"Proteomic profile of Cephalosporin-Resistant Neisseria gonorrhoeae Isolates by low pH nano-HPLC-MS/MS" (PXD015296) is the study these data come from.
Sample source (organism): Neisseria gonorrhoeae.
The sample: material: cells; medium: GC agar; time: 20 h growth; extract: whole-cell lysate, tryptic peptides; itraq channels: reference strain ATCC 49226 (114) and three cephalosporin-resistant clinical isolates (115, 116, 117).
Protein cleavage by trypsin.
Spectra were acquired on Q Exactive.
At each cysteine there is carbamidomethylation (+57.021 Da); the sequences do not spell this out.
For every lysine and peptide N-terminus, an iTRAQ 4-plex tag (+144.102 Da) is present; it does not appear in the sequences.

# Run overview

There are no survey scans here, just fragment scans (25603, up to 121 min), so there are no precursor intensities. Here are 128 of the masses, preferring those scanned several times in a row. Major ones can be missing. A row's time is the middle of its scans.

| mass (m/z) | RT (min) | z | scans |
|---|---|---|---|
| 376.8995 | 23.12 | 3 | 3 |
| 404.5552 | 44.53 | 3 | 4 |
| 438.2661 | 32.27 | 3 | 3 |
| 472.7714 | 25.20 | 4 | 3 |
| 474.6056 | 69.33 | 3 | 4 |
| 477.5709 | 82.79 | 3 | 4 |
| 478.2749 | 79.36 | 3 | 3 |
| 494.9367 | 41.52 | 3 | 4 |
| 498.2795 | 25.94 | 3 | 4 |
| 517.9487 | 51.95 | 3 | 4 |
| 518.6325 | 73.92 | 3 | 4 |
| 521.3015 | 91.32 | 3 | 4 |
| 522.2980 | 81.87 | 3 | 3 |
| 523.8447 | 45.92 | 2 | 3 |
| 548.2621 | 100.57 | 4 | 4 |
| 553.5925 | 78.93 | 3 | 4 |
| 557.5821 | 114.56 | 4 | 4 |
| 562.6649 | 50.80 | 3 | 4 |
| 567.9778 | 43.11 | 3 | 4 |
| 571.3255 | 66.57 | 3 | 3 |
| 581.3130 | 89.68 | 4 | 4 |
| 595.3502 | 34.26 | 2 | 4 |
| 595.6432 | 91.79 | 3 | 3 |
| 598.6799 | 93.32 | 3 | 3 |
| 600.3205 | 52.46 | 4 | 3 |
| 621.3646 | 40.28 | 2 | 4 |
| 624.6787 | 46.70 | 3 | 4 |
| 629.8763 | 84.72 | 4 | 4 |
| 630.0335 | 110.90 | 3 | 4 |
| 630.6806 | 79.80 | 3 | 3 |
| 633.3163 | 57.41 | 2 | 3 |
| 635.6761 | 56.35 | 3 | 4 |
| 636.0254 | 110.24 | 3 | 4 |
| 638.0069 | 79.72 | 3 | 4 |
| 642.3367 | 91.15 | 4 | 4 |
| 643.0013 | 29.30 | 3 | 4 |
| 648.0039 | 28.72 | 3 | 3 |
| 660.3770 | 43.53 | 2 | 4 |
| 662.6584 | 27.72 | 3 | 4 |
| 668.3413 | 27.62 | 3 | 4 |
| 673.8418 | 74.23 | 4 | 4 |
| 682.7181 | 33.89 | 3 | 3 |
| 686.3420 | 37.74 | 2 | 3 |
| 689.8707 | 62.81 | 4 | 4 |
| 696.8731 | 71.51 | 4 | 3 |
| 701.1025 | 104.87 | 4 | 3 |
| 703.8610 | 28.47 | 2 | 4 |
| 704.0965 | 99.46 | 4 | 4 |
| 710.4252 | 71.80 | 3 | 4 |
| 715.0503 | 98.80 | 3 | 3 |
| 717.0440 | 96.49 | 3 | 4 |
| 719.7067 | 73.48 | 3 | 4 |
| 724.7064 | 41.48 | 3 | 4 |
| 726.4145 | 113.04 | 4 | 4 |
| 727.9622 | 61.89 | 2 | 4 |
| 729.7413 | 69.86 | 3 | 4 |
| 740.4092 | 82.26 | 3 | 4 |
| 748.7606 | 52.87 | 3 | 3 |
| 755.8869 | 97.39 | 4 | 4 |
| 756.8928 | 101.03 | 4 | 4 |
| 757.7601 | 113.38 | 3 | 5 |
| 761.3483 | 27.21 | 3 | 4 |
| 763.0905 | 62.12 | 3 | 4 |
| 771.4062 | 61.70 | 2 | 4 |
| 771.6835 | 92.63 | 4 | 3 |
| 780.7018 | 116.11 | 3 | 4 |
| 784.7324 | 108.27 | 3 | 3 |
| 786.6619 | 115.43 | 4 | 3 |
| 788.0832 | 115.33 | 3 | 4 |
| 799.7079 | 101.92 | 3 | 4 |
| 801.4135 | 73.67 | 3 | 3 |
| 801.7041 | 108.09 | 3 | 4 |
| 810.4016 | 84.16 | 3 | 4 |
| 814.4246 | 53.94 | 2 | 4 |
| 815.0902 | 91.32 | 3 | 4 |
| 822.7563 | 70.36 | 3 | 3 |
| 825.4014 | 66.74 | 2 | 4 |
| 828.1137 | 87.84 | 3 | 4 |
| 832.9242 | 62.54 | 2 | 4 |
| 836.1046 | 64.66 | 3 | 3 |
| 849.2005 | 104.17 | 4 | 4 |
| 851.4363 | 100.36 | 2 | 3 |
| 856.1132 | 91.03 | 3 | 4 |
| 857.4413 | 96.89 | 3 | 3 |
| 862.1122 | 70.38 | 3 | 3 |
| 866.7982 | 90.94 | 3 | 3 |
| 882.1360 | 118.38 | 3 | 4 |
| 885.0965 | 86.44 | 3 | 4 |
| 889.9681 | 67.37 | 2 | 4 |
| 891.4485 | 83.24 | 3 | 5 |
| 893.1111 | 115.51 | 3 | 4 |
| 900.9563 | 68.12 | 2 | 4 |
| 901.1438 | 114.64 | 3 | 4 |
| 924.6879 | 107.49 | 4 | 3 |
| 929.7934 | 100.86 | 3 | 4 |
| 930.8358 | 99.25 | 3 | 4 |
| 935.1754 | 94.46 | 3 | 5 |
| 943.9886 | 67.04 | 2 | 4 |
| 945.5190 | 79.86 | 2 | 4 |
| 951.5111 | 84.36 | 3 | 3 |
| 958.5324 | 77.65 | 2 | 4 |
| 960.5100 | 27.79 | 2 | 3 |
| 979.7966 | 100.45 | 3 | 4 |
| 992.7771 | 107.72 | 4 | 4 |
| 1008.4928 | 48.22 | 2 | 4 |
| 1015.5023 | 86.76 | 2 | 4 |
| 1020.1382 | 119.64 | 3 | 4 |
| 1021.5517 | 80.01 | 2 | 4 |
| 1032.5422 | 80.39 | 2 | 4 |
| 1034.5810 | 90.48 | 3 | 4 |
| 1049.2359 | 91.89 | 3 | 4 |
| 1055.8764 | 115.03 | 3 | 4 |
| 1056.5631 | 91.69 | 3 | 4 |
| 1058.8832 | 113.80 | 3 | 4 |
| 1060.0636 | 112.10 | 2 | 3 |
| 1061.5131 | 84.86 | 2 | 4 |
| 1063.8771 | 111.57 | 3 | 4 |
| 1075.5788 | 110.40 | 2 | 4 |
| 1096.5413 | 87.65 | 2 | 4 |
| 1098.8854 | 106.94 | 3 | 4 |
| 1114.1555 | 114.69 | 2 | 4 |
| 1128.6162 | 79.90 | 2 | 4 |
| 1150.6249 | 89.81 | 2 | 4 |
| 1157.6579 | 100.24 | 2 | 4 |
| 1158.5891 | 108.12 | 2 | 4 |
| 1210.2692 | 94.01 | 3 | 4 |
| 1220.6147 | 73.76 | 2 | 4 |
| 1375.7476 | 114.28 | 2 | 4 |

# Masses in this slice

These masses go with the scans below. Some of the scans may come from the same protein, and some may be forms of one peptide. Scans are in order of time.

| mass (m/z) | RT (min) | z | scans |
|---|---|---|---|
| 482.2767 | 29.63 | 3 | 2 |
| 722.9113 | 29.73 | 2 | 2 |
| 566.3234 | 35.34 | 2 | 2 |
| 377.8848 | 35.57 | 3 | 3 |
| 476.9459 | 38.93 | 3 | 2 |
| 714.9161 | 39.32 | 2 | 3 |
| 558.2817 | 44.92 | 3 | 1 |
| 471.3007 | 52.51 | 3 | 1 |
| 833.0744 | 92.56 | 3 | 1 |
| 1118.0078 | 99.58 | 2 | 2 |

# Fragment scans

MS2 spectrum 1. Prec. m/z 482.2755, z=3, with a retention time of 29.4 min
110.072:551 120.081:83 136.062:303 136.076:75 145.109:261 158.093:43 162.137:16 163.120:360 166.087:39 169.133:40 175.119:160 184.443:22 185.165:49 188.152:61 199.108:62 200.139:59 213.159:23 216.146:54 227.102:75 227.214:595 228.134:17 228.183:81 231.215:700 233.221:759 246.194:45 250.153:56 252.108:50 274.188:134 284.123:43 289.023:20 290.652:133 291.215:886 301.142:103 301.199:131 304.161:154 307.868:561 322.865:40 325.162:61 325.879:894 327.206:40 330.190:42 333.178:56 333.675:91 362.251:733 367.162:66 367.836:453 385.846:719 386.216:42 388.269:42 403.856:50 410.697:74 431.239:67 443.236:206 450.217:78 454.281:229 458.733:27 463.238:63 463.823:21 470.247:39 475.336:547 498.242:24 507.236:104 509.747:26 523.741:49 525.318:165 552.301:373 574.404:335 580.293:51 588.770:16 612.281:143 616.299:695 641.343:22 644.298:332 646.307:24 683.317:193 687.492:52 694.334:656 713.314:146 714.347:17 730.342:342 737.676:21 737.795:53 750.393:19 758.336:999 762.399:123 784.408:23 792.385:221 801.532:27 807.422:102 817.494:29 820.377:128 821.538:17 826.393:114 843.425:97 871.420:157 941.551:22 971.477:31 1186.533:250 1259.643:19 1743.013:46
Best candidate: ASM(ox)GHNLVIAK
Posterior probability: 99%
Source protein: Outer membrane protein H.8 (P07211)
Ions assigned:
mz,ion
110.072,imm. H
145.109,intact tag
188.152,a1
216.146,b1
274.188,y1-17
291.215,y1
362.251,y2
386.216,b3-64
443.236,b4-64
450.217,b3
475.336,y3
507.236,b4
574.404,y4
580.293,b5-64
616.299,a5
644.298,b5
687.492,y5
694.334,b6-64
730.342,a6
758.336,b6
801.532,y6
807.422,b7-64
843.425,a7
871.420,b7

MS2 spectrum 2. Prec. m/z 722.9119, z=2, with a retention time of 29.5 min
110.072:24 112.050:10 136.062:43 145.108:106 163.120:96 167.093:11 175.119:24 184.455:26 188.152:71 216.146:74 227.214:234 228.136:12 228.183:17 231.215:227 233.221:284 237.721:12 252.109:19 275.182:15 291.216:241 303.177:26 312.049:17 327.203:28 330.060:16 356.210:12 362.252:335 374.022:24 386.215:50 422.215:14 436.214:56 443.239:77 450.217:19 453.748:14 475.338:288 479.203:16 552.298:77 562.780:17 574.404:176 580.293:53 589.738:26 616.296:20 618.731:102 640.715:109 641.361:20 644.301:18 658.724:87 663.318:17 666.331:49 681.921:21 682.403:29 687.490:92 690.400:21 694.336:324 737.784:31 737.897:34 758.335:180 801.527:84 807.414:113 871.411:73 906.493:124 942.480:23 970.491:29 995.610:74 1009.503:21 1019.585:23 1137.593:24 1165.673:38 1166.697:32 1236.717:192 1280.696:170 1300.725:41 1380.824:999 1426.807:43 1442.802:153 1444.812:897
Same neutral mass as scan 1, at another charge and at about the same time. The peaks in common include scan 1's b6, b7, y1, y2, y3, y4, y5 and y6.
Best candidate: ASM(ox)GHNLVIAK
Posterior probability: 99%
Source protein: Outer membrane protein H.8 (P07211)
Ions assigned:
mz,ion
110.072,imm. H
145.108,intact tag
188.152,a1
216.146,b1
275.182,a2
291.216,y1
303.177,b2
327.203,internal NLV
362.252,y2
386.215,b3-64
422.215,a3
436.214,b7^2
443.239,b4-64
450.217,b3
475.338,y3
574.404,y4
580.293,b5-64
616.296,a5
644.301,b5
687.490,y5
694.336,b6-64
758.335,b6
801.527,y6
871.411,b7
906.493,b8-64
970.491,b8
995.610,y8
1137.593,b10-17
1165.673,y10-64
1444.812,prec

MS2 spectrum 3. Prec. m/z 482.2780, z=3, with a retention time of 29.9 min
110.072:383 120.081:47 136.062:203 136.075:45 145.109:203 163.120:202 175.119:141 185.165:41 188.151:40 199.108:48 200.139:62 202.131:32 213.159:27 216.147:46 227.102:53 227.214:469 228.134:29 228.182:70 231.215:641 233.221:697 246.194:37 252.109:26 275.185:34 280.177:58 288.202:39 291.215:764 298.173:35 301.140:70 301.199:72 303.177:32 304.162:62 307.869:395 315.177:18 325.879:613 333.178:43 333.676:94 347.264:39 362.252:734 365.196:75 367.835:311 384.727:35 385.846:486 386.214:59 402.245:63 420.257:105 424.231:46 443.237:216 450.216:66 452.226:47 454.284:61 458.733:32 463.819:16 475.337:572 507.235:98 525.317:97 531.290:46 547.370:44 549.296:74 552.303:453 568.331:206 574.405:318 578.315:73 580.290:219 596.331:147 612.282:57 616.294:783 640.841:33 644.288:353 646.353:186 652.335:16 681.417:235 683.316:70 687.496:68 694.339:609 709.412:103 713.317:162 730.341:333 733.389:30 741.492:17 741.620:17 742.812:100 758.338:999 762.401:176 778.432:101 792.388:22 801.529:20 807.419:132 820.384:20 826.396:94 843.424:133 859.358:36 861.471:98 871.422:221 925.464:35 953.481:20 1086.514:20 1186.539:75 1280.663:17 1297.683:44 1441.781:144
The same neutral mass as scan 2, at another charge and at about the same time. Shared peaks include that scan's b6, b7, y1, y2, y3, y4, y5 and y6.
Best candidate: ASM(ox)GHNLVIAK
Posterior probability: 99%
Source protein: Outer membrane protein H.8 (P07211)
Ions assigned:
mz,ion
110.072,imm. H
145.109,intact tag
188.151,a1
216.147,b1
275.185,a2
291.215,y1
303.177,b2
362.252,y2
365.196,internal HNL
386.214,b3-64
443.237,b4-64
450.216,b3
475.337,y3
507.235,b4
574.405,y4
687.496,y5
694.339,b6-64
730.341,a6
758.338,b6
801.529,y6
807.419,b7-64
843.424,a7
871.422,b7

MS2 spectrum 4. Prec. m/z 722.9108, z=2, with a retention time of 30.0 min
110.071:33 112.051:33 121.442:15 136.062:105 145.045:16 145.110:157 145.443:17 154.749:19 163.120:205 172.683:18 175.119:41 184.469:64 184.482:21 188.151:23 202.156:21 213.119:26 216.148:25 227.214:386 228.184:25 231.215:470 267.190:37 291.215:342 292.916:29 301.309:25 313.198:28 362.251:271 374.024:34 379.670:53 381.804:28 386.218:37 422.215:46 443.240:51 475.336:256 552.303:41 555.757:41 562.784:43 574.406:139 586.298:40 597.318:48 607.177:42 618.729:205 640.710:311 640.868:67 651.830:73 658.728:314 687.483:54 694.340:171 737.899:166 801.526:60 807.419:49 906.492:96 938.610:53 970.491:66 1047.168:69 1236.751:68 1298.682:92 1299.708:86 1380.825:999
Same precursor as scan 2. Shared peaks include scan 2's b1, b8, y1, y2, y3, y4, y5 and y6.
Best candidate: ASM(ox)GHNLVIAK
Posterior probability: 99%
Source protein: Outer membrane protein H.8 (P07211)
Ions assigned:
mz,ion
110.071,imm. H
145.110,intact tag
188.151,a1
216.148,b1
291.215,y1
362.251,y2
379.670,b6^2
386.218,b3-64
422.215,a3
443.240,b4-64
475.336,y3
574.406,y4
687.483,y5
694.340,b6-64
801.526,y6
807.419,b7-64
906.492,b8-64
970.491,b8

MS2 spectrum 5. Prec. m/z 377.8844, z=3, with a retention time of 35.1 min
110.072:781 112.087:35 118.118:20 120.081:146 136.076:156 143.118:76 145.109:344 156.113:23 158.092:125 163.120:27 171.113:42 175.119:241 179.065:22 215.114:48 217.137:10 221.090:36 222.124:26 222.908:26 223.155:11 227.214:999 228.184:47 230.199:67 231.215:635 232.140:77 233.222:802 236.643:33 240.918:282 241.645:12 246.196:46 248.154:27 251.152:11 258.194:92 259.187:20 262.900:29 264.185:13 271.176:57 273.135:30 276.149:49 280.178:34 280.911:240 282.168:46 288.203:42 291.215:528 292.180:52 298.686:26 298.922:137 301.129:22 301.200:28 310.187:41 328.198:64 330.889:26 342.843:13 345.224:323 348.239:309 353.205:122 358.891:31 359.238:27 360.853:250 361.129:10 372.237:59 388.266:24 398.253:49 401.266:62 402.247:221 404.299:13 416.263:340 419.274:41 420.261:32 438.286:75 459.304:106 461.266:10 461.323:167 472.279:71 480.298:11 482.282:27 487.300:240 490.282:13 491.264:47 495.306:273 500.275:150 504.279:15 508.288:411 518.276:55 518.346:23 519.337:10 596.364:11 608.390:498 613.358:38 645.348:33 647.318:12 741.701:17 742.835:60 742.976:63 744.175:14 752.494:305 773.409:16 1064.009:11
Best candidate: LTGAHYGLR
Posterior probability: 99%
Source protein: Succinate dehydrogenase hydrophobic membrane anchor subunit (sdhD, A0A1D3ETR5)
Ions assigned:
mz,ion
110.072,imm. H
112.087,imm. R-17
136.076,imm. Y
145.109,intact tag
158.092,y1-17
175.119,y1
230.199,a1
258.194,b1
271.176,y2-17
288.203,y2
328.198,y3-17
345.224,y3
359.238,b2
388.266,a3
398.253,b3-18
416.263,b3
459.304,a4
487.300,b4
491.264,y4-17
508.288,y4
645.348,y5
773.409,y7

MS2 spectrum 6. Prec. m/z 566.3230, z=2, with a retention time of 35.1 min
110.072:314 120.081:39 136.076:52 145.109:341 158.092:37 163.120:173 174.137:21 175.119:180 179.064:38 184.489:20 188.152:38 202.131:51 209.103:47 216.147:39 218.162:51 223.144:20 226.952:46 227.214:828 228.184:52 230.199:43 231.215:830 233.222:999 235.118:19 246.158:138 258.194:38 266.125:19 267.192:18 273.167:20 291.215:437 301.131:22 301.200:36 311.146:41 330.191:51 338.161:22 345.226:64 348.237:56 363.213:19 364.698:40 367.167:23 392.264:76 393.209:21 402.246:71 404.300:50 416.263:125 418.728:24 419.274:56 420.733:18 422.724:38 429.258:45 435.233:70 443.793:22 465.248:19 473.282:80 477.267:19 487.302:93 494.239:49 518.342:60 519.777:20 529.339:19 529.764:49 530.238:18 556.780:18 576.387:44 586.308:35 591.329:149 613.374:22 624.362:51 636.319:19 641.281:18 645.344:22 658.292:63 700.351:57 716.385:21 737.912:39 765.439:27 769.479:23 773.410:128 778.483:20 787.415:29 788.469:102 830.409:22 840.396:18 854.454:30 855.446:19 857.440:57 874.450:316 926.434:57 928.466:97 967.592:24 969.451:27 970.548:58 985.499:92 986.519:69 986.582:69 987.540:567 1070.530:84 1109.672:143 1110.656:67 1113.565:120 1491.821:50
Same neutral mass as scan 5, at another charge and at about the same time. Recurring here: that scan's b1, b3, b4, y1, y3, y5 and y7.
Best candidate: LTGAHYGLR
Posterior probability: 99%
Source protein: Succinate dehydrogenase hydrophobic membrane anchor subunit (sdhD, A0A1D3ETR5)
Ions assigned:
mz,ion
110.072,imm. H
136.076,imm. Y
145.109,intact tag
158.092,y1-17
175.119,y1
230.199,a1
258.194,b1
345.226,y3
416.263,b3
422.724,b7^2
487.302,b4
624.362,b5
645.344,y5
716.385,y6
773.410,y7
787.415,b6
857.440,y8-17
874.450,y8

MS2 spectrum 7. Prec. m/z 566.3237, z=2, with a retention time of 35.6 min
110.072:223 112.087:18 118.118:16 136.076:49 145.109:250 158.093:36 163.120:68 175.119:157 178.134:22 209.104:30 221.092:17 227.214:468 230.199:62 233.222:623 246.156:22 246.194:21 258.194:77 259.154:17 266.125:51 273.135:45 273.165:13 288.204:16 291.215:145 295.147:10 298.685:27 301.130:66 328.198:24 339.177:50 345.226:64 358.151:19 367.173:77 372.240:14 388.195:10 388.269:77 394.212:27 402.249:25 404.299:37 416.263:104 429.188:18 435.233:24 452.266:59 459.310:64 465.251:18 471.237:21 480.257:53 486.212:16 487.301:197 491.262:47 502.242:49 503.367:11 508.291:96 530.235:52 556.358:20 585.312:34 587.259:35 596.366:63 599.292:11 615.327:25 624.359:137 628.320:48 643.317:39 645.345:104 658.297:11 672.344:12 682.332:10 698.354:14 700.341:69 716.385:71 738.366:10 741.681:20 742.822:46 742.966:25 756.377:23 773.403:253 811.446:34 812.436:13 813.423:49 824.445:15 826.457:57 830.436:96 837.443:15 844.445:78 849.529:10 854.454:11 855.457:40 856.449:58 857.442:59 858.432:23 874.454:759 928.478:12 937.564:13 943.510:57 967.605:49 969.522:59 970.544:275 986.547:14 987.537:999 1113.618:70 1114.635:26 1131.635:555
The same precursor as scan 6. Shared peaks include scan 6's b4, b5, y1, y3, y5, y6, y7 and y8.
Best candidate: LTGAHYGLR
Posterior probability: 99%
Source protein: Succinate dehydrogenase hydrophobic membrane anchor subunit (sdhD, A0A1D3ETR5)
Ions assigned:
mz,ion
110.072,imm. H
112.087,imm. R-17
136.076,imm. Y
145.109,intact tag
158.093,y1-17
175.119,y1
230.199,a1
258.194,b1
266.125,internal GAH
288.204,y2
328.198,y3-17
345.226,y3
358.151,internal HYG
367.173,internal TGAH
388.269,a3
394.212,b6^2
416.263,b3
429.188,internal GAHY
471.237,internal HYGL
487.301,b4
491.262,y4-17
508.291,y4
596.366,a5
624.359,b5
628.320,y5-17
645.345,y5
716.385,y6
756.377,y7-17
773.403,y7
844.445,b7
856.449,y8-18
874.454,y8
1131.635,prec

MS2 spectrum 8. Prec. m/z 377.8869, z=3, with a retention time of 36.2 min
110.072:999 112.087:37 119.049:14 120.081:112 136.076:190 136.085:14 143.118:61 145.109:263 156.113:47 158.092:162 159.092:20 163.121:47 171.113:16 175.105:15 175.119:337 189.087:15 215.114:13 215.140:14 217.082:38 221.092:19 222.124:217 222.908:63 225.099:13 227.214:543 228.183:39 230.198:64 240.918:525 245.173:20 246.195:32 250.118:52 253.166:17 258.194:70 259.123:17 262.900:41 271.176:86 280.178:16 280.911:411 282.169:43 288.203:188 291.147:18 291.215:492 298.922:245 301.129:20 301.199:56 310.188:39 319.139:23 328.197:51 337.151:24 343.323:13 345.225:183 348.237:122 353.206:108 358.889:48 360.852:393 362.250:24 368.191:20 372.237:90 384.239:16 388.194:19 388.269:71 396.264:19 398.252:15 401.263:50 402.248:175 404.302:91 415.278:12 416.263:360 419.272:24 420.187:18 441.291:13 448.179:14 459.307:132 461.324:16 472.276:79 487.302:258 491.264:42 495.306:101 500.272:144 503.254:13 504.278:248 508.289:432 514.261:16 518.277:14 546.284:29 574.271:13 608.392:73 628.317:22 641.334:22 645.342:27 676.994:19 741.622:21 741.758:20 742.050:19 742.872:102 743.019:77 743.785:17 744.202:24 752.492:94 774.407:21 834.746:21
The same neutral mass as scan 7, at another charge. The peaks in common include that scan's b1, b3, b4, y1, y2, y3, y4 and y5.
Best candidate: LTGAHYGLR
Posterior probability: 90%
Source protein: Succinate dehydrogenase hydrophobic membrane anchor subunit (sdhD, A0A1D3ETR5)
Ions assigned:
mz,ion
110.072,imm. H
112.087,imm. R-17
136.076,imm. Y
145.109,intact tag
158.092,y1-17
175.119,y1
230.198,a1
258.194,b1
271.176,y2-17
288.203,y2
328.197,y3-17
345.225,y3
388.269,a3
398.252,b3-18
416.263,b3
459.307,a4
487.302,b4
491.264,y4-17
508.289,y4
628.317,y5-17
645.342,y5

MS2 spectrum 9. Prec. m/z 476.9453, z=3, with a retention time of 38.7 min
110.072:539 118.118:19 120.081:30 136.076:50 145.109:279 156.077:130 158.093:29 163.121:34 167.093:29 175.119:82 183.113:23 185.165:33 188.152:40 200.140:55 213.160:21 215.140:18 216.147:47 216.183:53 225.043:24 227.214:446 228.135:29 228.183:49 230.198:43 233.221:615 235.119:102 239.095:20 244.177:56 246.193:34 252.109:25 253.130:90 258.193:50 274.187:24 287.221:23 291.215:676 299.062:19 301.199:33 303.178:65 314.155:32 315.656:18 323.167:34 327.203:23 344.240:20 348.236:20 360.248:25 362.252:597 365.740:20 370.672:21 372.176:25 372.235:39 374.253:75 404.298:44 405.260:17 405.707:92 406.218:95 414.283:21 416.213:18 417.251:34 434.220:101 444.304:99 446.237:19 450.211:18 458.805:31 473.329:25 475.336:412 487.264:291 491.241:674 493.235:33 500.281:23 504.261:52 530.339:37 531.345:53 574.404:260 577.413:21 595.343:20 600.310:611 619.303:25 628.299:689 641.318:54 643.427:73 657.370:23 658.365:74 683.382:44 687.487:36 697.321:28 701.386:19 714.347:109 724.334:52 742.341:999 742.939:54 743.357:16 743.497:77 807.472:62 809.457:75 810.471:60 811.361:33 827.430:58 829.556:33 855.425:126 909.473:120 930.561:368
Relative to scan 1, this peptide measures about 15.99 Da lighter. Recurring here: that scan's b1, y1, y2, y3, y4 and y5. Moved by the same mass: scan 1's b3 to 434.220, b4 to 491.241, b5 to 628.299, b6 to 742.341, b7 to 855.425.
Best candidate: ASMGHNLVIAK
Posterior probability: 99%
Source protein: Outer membrane protein H.8 (P07211)
Ions assigned:
mz,ion
110.072,imm. H
145.109,intact tag
185.165,internal LV-28
188.152,a1
200.140,internal NL-28
213.160,internal LV
216.147,b1
228.135,internal NL
252.109,internal HN
274.187,y1-17
291.215,y1
303.178,b2
327.203,internal NLV
344.240,y2-18
362.252,y2
416.213,b3-18
434.220,b3
475.336,y3
491.241,b4
574.404,y4
628.299,b5
687.487,y5
714.347,a6
724.334,b6-18
742.341,b6
827.430,a7
855.425,b7

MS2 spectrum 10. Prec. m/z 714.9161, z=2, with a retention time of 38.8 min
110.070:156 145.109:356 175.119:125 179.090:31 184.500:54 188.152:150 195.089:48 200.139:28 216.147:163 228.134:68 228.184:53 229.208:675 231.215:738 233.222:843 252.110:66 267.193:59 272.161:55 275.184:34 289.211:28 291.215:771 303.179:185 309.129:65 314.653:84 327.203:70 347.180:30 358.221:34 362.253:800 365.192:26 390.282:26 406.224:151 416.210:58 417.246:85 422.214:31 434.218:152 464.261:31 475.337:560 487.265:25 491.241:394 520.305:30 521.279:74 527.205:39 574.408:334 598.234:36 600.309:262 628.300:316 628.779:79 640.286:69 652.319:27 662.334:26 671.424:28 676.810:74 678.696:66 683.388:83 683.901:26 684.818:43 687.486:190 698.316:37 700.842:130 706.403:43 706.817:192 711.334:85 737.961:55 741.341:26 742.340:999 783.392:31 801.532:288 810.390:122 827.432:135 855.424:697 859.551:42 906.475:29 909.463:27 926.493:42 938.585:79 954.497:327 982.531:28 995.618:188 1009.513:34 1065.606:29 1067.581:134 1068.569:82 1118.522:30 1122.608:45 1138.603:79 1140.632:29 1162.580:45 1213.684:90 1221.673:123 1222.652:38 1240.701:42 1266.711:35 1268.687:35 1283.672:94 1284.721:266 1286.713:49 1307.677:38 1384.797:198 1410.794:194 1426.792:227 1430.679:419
Same neutral mass as scan 9, at another charge and at about the same time. Shared peaks include scan 9's b5, b6, b7, y1, y2, y3, y4 and y5.
Best candidate: ASMGHNLVIAK
Posterior probability: 99%
Source protein: Outer membrane protein H.8 (P07211)
Ions assigned:
mz,ion
110.070,imm. H
145.109,intact tag
188.152,a1
195.089,internal GH
200.139,internal NL-28
216.147,b1
228.134,internal NL
252.110,internal HN
275.184,a2
291.215,y1
303.179,b2
309.129,internal GHN
314.653,b5^2
327.203,internal NLV
362.253,y2
365.192,internal HNL
406.224,a3
416.210,b3-18
422.214,internal GHNL
434.218,b3
464.261,internal HNLV
475.337,y3
491.241,b4
574.408,y4
600.309,a5
628.300,b5
687.486,y5
706.403,prec-17^2
742.340,b6
801.532,y6
827.432,a7
855.424,b7
938.585,y7
954.497,b8
995.618,y8
1067.581,b9
1213.684,y10

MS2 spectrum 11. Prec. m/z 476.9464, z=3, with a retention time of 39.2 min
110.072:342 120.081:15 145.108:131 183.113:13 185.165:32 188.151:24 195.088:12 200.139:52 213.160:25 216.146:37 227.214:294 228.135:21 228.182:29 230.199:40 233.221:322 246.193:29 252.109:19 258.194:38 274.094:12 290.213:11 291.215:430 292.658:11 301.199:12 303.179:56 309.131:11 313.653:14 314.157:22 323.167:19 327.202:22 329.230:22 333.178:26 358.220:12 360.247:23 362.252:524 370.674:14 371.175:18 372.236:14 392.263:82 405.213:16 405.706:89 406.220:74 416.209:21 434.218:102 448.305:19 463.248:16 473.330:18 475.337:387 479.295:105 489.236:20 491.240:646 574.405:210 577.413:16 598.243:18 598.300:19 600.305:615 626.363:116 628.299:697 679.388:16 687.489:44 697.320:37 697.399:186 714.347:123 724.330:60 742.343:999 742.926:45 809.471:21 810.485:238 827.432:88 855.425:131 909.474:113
The same neutral mass as scan 10, at another charge and at about the same time. Recurring here: that scan's b5, b6, b7, y1, y2, y3, y4 and y5.
Best candidate: ASMGHNLVIAK
Posterior probability: 99%
Source protein: Outer membrane protein H.8 (P07211)
Ions assigned:
mz,ion
110.072,imm. H
145.108,intact tag
185.165,internal LV-28
188.151,a1
195.088,internal GH
200.139,internal NL-28
213.160,internal LV
216.146,b1
228.135,internal NL
252.109,internal HN
291.215,y1
303.179,b2
309.131,internal GHN
327.202,internal NLV
362.252,y2
406.220,a3
416.209,b3-18
434.218,b3
463.248,a4
475.337,y3
491.240,b4
574.405,y4
600.305,a5
628.299,b5
687.489,y5
714.347,a6
724.330,b6-18
742.343,b6
827.432,a7
855.425,b7

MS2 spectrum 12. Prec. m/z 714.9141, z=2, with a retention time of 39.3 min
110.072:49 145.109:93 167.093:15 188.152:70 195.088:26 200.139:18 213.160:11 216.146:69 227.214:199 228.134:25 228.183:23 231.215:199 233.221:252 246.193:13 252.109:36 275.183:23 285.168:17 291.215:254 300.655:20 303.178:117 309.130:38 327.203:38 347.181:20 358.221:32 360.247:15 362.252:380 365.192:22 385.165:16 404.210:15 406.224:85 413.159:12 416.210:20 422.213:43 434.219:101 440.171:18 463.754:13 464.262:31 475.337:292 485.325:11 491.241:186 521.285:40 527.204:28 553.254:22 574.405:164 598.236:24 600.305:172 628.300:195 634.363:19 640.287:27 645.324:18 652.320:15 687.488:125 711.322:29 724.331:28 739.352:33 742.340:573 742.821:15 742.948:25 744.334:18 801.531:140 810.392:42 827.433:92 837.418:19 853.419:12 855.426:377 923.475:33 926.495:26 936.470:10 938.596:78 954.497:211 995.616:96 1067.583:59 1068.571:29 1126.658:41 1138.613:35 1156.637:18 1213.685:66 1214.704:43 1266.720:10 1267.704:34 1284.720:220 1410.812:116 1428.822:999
Same neutral mass as scan 9, at another charge. Shared peaks include that scan's b5, b6, b7, y1, y2, y3, y4 and y5.
Best candidate: ASMGHNLVIAK
Posterior probability: 99%
Source protein: Outer membrane protein H.8 (P07211)
Ions assigned:
mz,ion
110.072,imm. H
145.109,intact tag
167.093,internal GH-28
188.152,a1
195.088,internal GH
200.139,internal NL-28
213.160,internal LV
216.146,b1
228.134,internal NL
252.109,internal HN
275.183,a2
285.168,b2-18
291.215,y1
303.178,b2
309.130,internal GHN
327.203,internal NLV
362.252,y2
365.192,internal HNL
406.224,a3
413.159,internal SMGH
416.210,b3-18
422.213,internal GHNL
434.219,b3
440.171,internal MGHN
464.262,internal HNLV
475.337,y3
491.241,b4
574.405,y4
600.305,a5
628.300,b5
687.488,y5
724.331,b6-18
742.340,b6
801.531,y6
827.433,a7
837.418,b7-18
855.426,b7
926.495,a8
938.596,y7
954.497,b8
995.616,y8
1067.583,b9
1126.658,y9
1138.613,b10
1213.685,y10
1428.822,prec

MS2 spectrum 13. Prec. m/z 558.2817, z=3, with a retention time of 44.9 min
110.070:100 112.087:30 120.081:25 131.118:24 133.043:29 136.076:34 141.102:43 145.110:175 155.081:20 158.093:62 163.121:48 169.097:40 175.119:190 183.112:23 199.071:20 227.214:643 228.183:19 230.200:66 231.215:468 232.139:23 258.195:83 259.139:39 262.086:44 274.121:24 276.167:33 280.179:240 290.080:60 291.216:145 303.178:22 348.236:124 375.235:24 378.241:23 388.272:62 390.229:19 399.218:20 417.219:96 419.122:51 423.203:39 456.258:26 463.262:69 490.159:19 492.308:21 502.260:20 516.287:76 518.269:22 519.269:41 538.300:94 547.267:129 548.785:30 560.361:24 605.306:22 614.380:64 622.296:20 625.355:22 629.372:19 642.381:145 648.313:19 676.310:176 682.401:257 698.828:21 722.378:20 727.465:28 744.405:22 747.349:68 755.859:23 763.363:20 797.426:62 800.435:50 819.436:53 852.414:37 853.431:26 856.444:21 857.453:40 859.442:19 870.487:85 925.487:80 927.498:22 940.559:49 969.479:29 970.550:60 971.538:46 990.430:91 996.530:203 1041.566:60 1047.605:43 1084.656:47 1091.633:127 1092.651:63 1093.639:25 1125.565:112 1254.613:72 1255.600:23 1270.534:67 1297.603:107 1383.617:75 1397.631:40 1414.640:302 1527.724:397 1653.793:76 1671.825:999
Best candidate: no reliable match

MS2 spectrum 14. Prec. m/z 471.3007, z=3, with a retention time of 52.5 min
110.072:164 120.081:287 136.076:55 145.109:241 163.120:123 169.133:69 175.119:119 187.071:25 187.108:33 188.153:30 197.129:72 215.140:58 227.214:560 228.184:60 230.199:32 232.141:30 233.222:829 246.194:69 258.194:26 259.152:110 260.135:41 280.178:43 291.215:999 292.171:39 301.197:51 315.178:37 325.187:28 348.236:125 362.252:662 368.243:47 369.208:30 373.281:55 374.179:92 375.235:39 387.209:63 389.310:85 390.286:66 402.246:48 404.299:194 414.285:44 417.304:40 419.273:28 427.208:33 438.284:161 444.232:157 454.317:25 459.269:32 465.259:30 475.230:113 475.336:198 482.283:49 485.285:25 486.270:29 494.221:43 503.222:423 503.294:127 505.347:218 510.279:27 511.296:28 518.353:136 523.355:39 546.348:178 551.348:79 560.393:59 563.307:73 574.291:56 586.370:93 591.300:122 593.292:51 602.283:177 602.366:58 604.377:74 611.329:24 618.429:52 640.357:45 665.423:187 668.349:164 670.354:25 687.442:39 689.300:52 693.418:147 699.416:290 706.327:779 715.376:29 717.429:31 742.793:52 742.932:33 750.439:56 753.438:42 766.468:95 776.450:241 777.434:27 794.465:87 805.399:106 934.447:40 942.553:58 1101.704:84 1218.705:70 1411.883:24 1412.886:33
Best candidate: KEFTITLK
Posterior probability: 99%
Source protein: Outer membrane protein H.8 (P07211)
Ions assigned:
mz,ion
120.081,imm. F
145.109,intact tag
291.215,y1
389.310,a1
404.299,y2
417.304,b1
505.347,y3
518.353,a2
546.348,b2
618.429,y4
665.423,a3
693.418,b3
766.468,a4
776.450,b4-18
777.434,b4-17
794.465,b4
1411.883,prec
1412.886,prec M+1

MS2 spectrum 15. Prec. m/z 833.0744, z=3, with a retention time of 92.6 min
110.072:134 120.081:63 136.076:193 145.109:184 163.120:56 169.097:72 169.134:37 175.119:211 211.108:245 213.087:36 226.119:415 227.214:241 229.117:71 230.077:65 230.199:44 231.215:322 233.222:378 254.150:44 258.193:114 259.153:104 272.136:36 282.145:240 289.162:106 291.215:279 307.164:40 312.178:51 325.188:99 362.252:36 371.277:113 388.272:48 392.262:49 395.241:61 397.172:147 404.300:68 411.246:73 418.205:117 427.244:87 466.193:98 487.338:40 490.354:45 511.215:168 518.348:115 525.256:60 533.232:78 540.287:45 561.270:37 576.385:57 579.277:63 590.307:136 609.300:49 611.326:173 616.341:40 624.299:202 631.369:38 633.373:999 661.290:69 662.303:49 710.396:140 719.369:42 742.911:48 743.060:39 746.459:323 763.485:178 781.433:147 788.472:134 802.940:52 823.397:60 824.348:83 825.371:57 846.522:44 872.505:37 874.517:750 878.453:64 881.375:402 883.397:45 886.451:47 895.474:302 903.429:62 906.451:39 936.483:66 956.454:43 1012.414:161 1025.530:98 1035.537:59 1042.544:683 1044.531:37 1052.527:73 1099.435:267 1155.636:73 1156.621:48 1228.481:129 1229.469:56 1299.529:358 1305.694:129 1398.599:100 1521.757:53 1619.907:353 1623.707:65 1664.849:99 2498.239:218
Best candidate: LLFDLQPQVAESMGYQDENR
Posterior probability: 99%
Source protein: Bifunctional uridylyltransferase/uridylyl-removing enzyme (glnD, Q5F8H5)
Ions assigned:
mz,ion
120.081,imm. F
136.076,imm. Y
145.109,intact tag
175.119,y1
230.199,a1
258.193,b1
272.136,y2-17
289.162,y2
325.188,internal PQV
371.277,b2
418.205,y3
490.354,a3
518.348,b3
533.232,y4
633.373,b4
661.290,y5
746.459,b5
824.348,y6
846.522,a6
874.517,b6
881.375,y7
1012.414,y8
1228.481,y10
1299.529,y11
1398.599,y12
1623.707,y14

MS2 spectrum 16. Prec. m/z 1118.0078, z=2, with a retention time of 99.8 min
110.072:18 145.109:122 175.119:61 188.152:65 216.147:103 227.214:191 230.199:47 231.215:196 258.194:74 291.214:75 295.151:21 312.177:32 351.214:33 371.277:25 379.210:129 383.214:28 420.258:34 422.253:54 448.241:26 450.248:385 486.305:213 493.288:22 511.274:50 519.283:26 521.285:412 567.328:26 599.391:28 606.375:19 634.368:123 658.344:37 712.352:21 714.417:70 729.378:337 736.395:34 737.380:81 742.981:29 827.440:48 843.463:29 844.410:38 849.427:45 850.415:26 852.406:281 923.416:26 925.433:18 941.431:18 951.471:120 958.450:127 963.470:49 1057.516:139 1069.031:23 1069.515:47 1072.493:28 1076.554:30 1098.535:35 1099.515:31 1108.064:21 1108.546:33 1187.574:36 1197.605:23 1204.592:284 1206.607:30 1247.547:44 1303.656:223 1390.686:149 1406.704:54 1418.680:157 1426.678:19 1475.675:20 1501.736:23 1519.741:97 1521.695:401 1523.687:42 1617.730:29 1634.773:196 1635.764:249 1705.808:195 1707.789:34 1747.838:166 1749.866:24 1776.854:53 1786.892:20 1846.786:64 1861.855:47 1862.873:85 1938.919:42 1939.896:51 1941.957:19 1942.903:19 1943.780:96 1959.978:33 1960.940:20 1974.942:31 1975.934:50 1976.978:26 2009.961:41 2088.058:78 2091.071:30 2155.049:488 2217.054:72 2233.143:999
Best candidate: none found

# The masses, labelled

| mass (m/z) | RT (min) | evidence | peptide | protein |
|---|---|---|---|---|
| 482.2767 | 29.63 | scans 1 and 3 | ASM(ox)GHNLVIAK | Outer membrane protein H.8 (P07211) |
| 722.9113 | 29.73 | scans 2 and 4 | ASM(ox)GHNLVIAK | Outer membrane protein H.8 (P07211) |
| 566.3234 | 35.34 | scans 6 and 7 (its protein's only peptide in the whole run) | LTGAHYGLR | sdhD (rests on one peptide) |
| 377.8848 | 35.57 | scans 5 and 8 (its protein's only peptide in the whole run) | LTGAHYGLR | sdhD (rests on one peptide) |
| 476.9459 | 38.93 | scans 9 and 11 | ASMGHNLVIAK | Outer membrane protein H.8 (P07211) |
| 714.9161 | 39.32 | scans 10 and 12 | ASMGHNLVIAK | Outer membrane protein H.8 (P07211) |
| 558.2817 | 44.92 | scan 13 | unassigned | - |
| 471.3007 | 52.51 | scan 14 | KEFTITLK | Outer membrane protein H.8 (P07211) |
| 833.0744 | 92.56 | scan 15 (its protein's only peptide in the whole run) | LLFDLQPQVAESMGYQDENR | glnD (rests on one peptide) |
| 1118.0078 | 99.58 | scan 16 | unassigned | - |

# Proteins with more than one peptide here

- Scans 1, 2, 3, 4, 9, 10, 11, 12 and 14: 2 peptides of Outer membrane protein H.8 (P07211). These scans cover residues 83-90 and 98-108 of its 183 residues.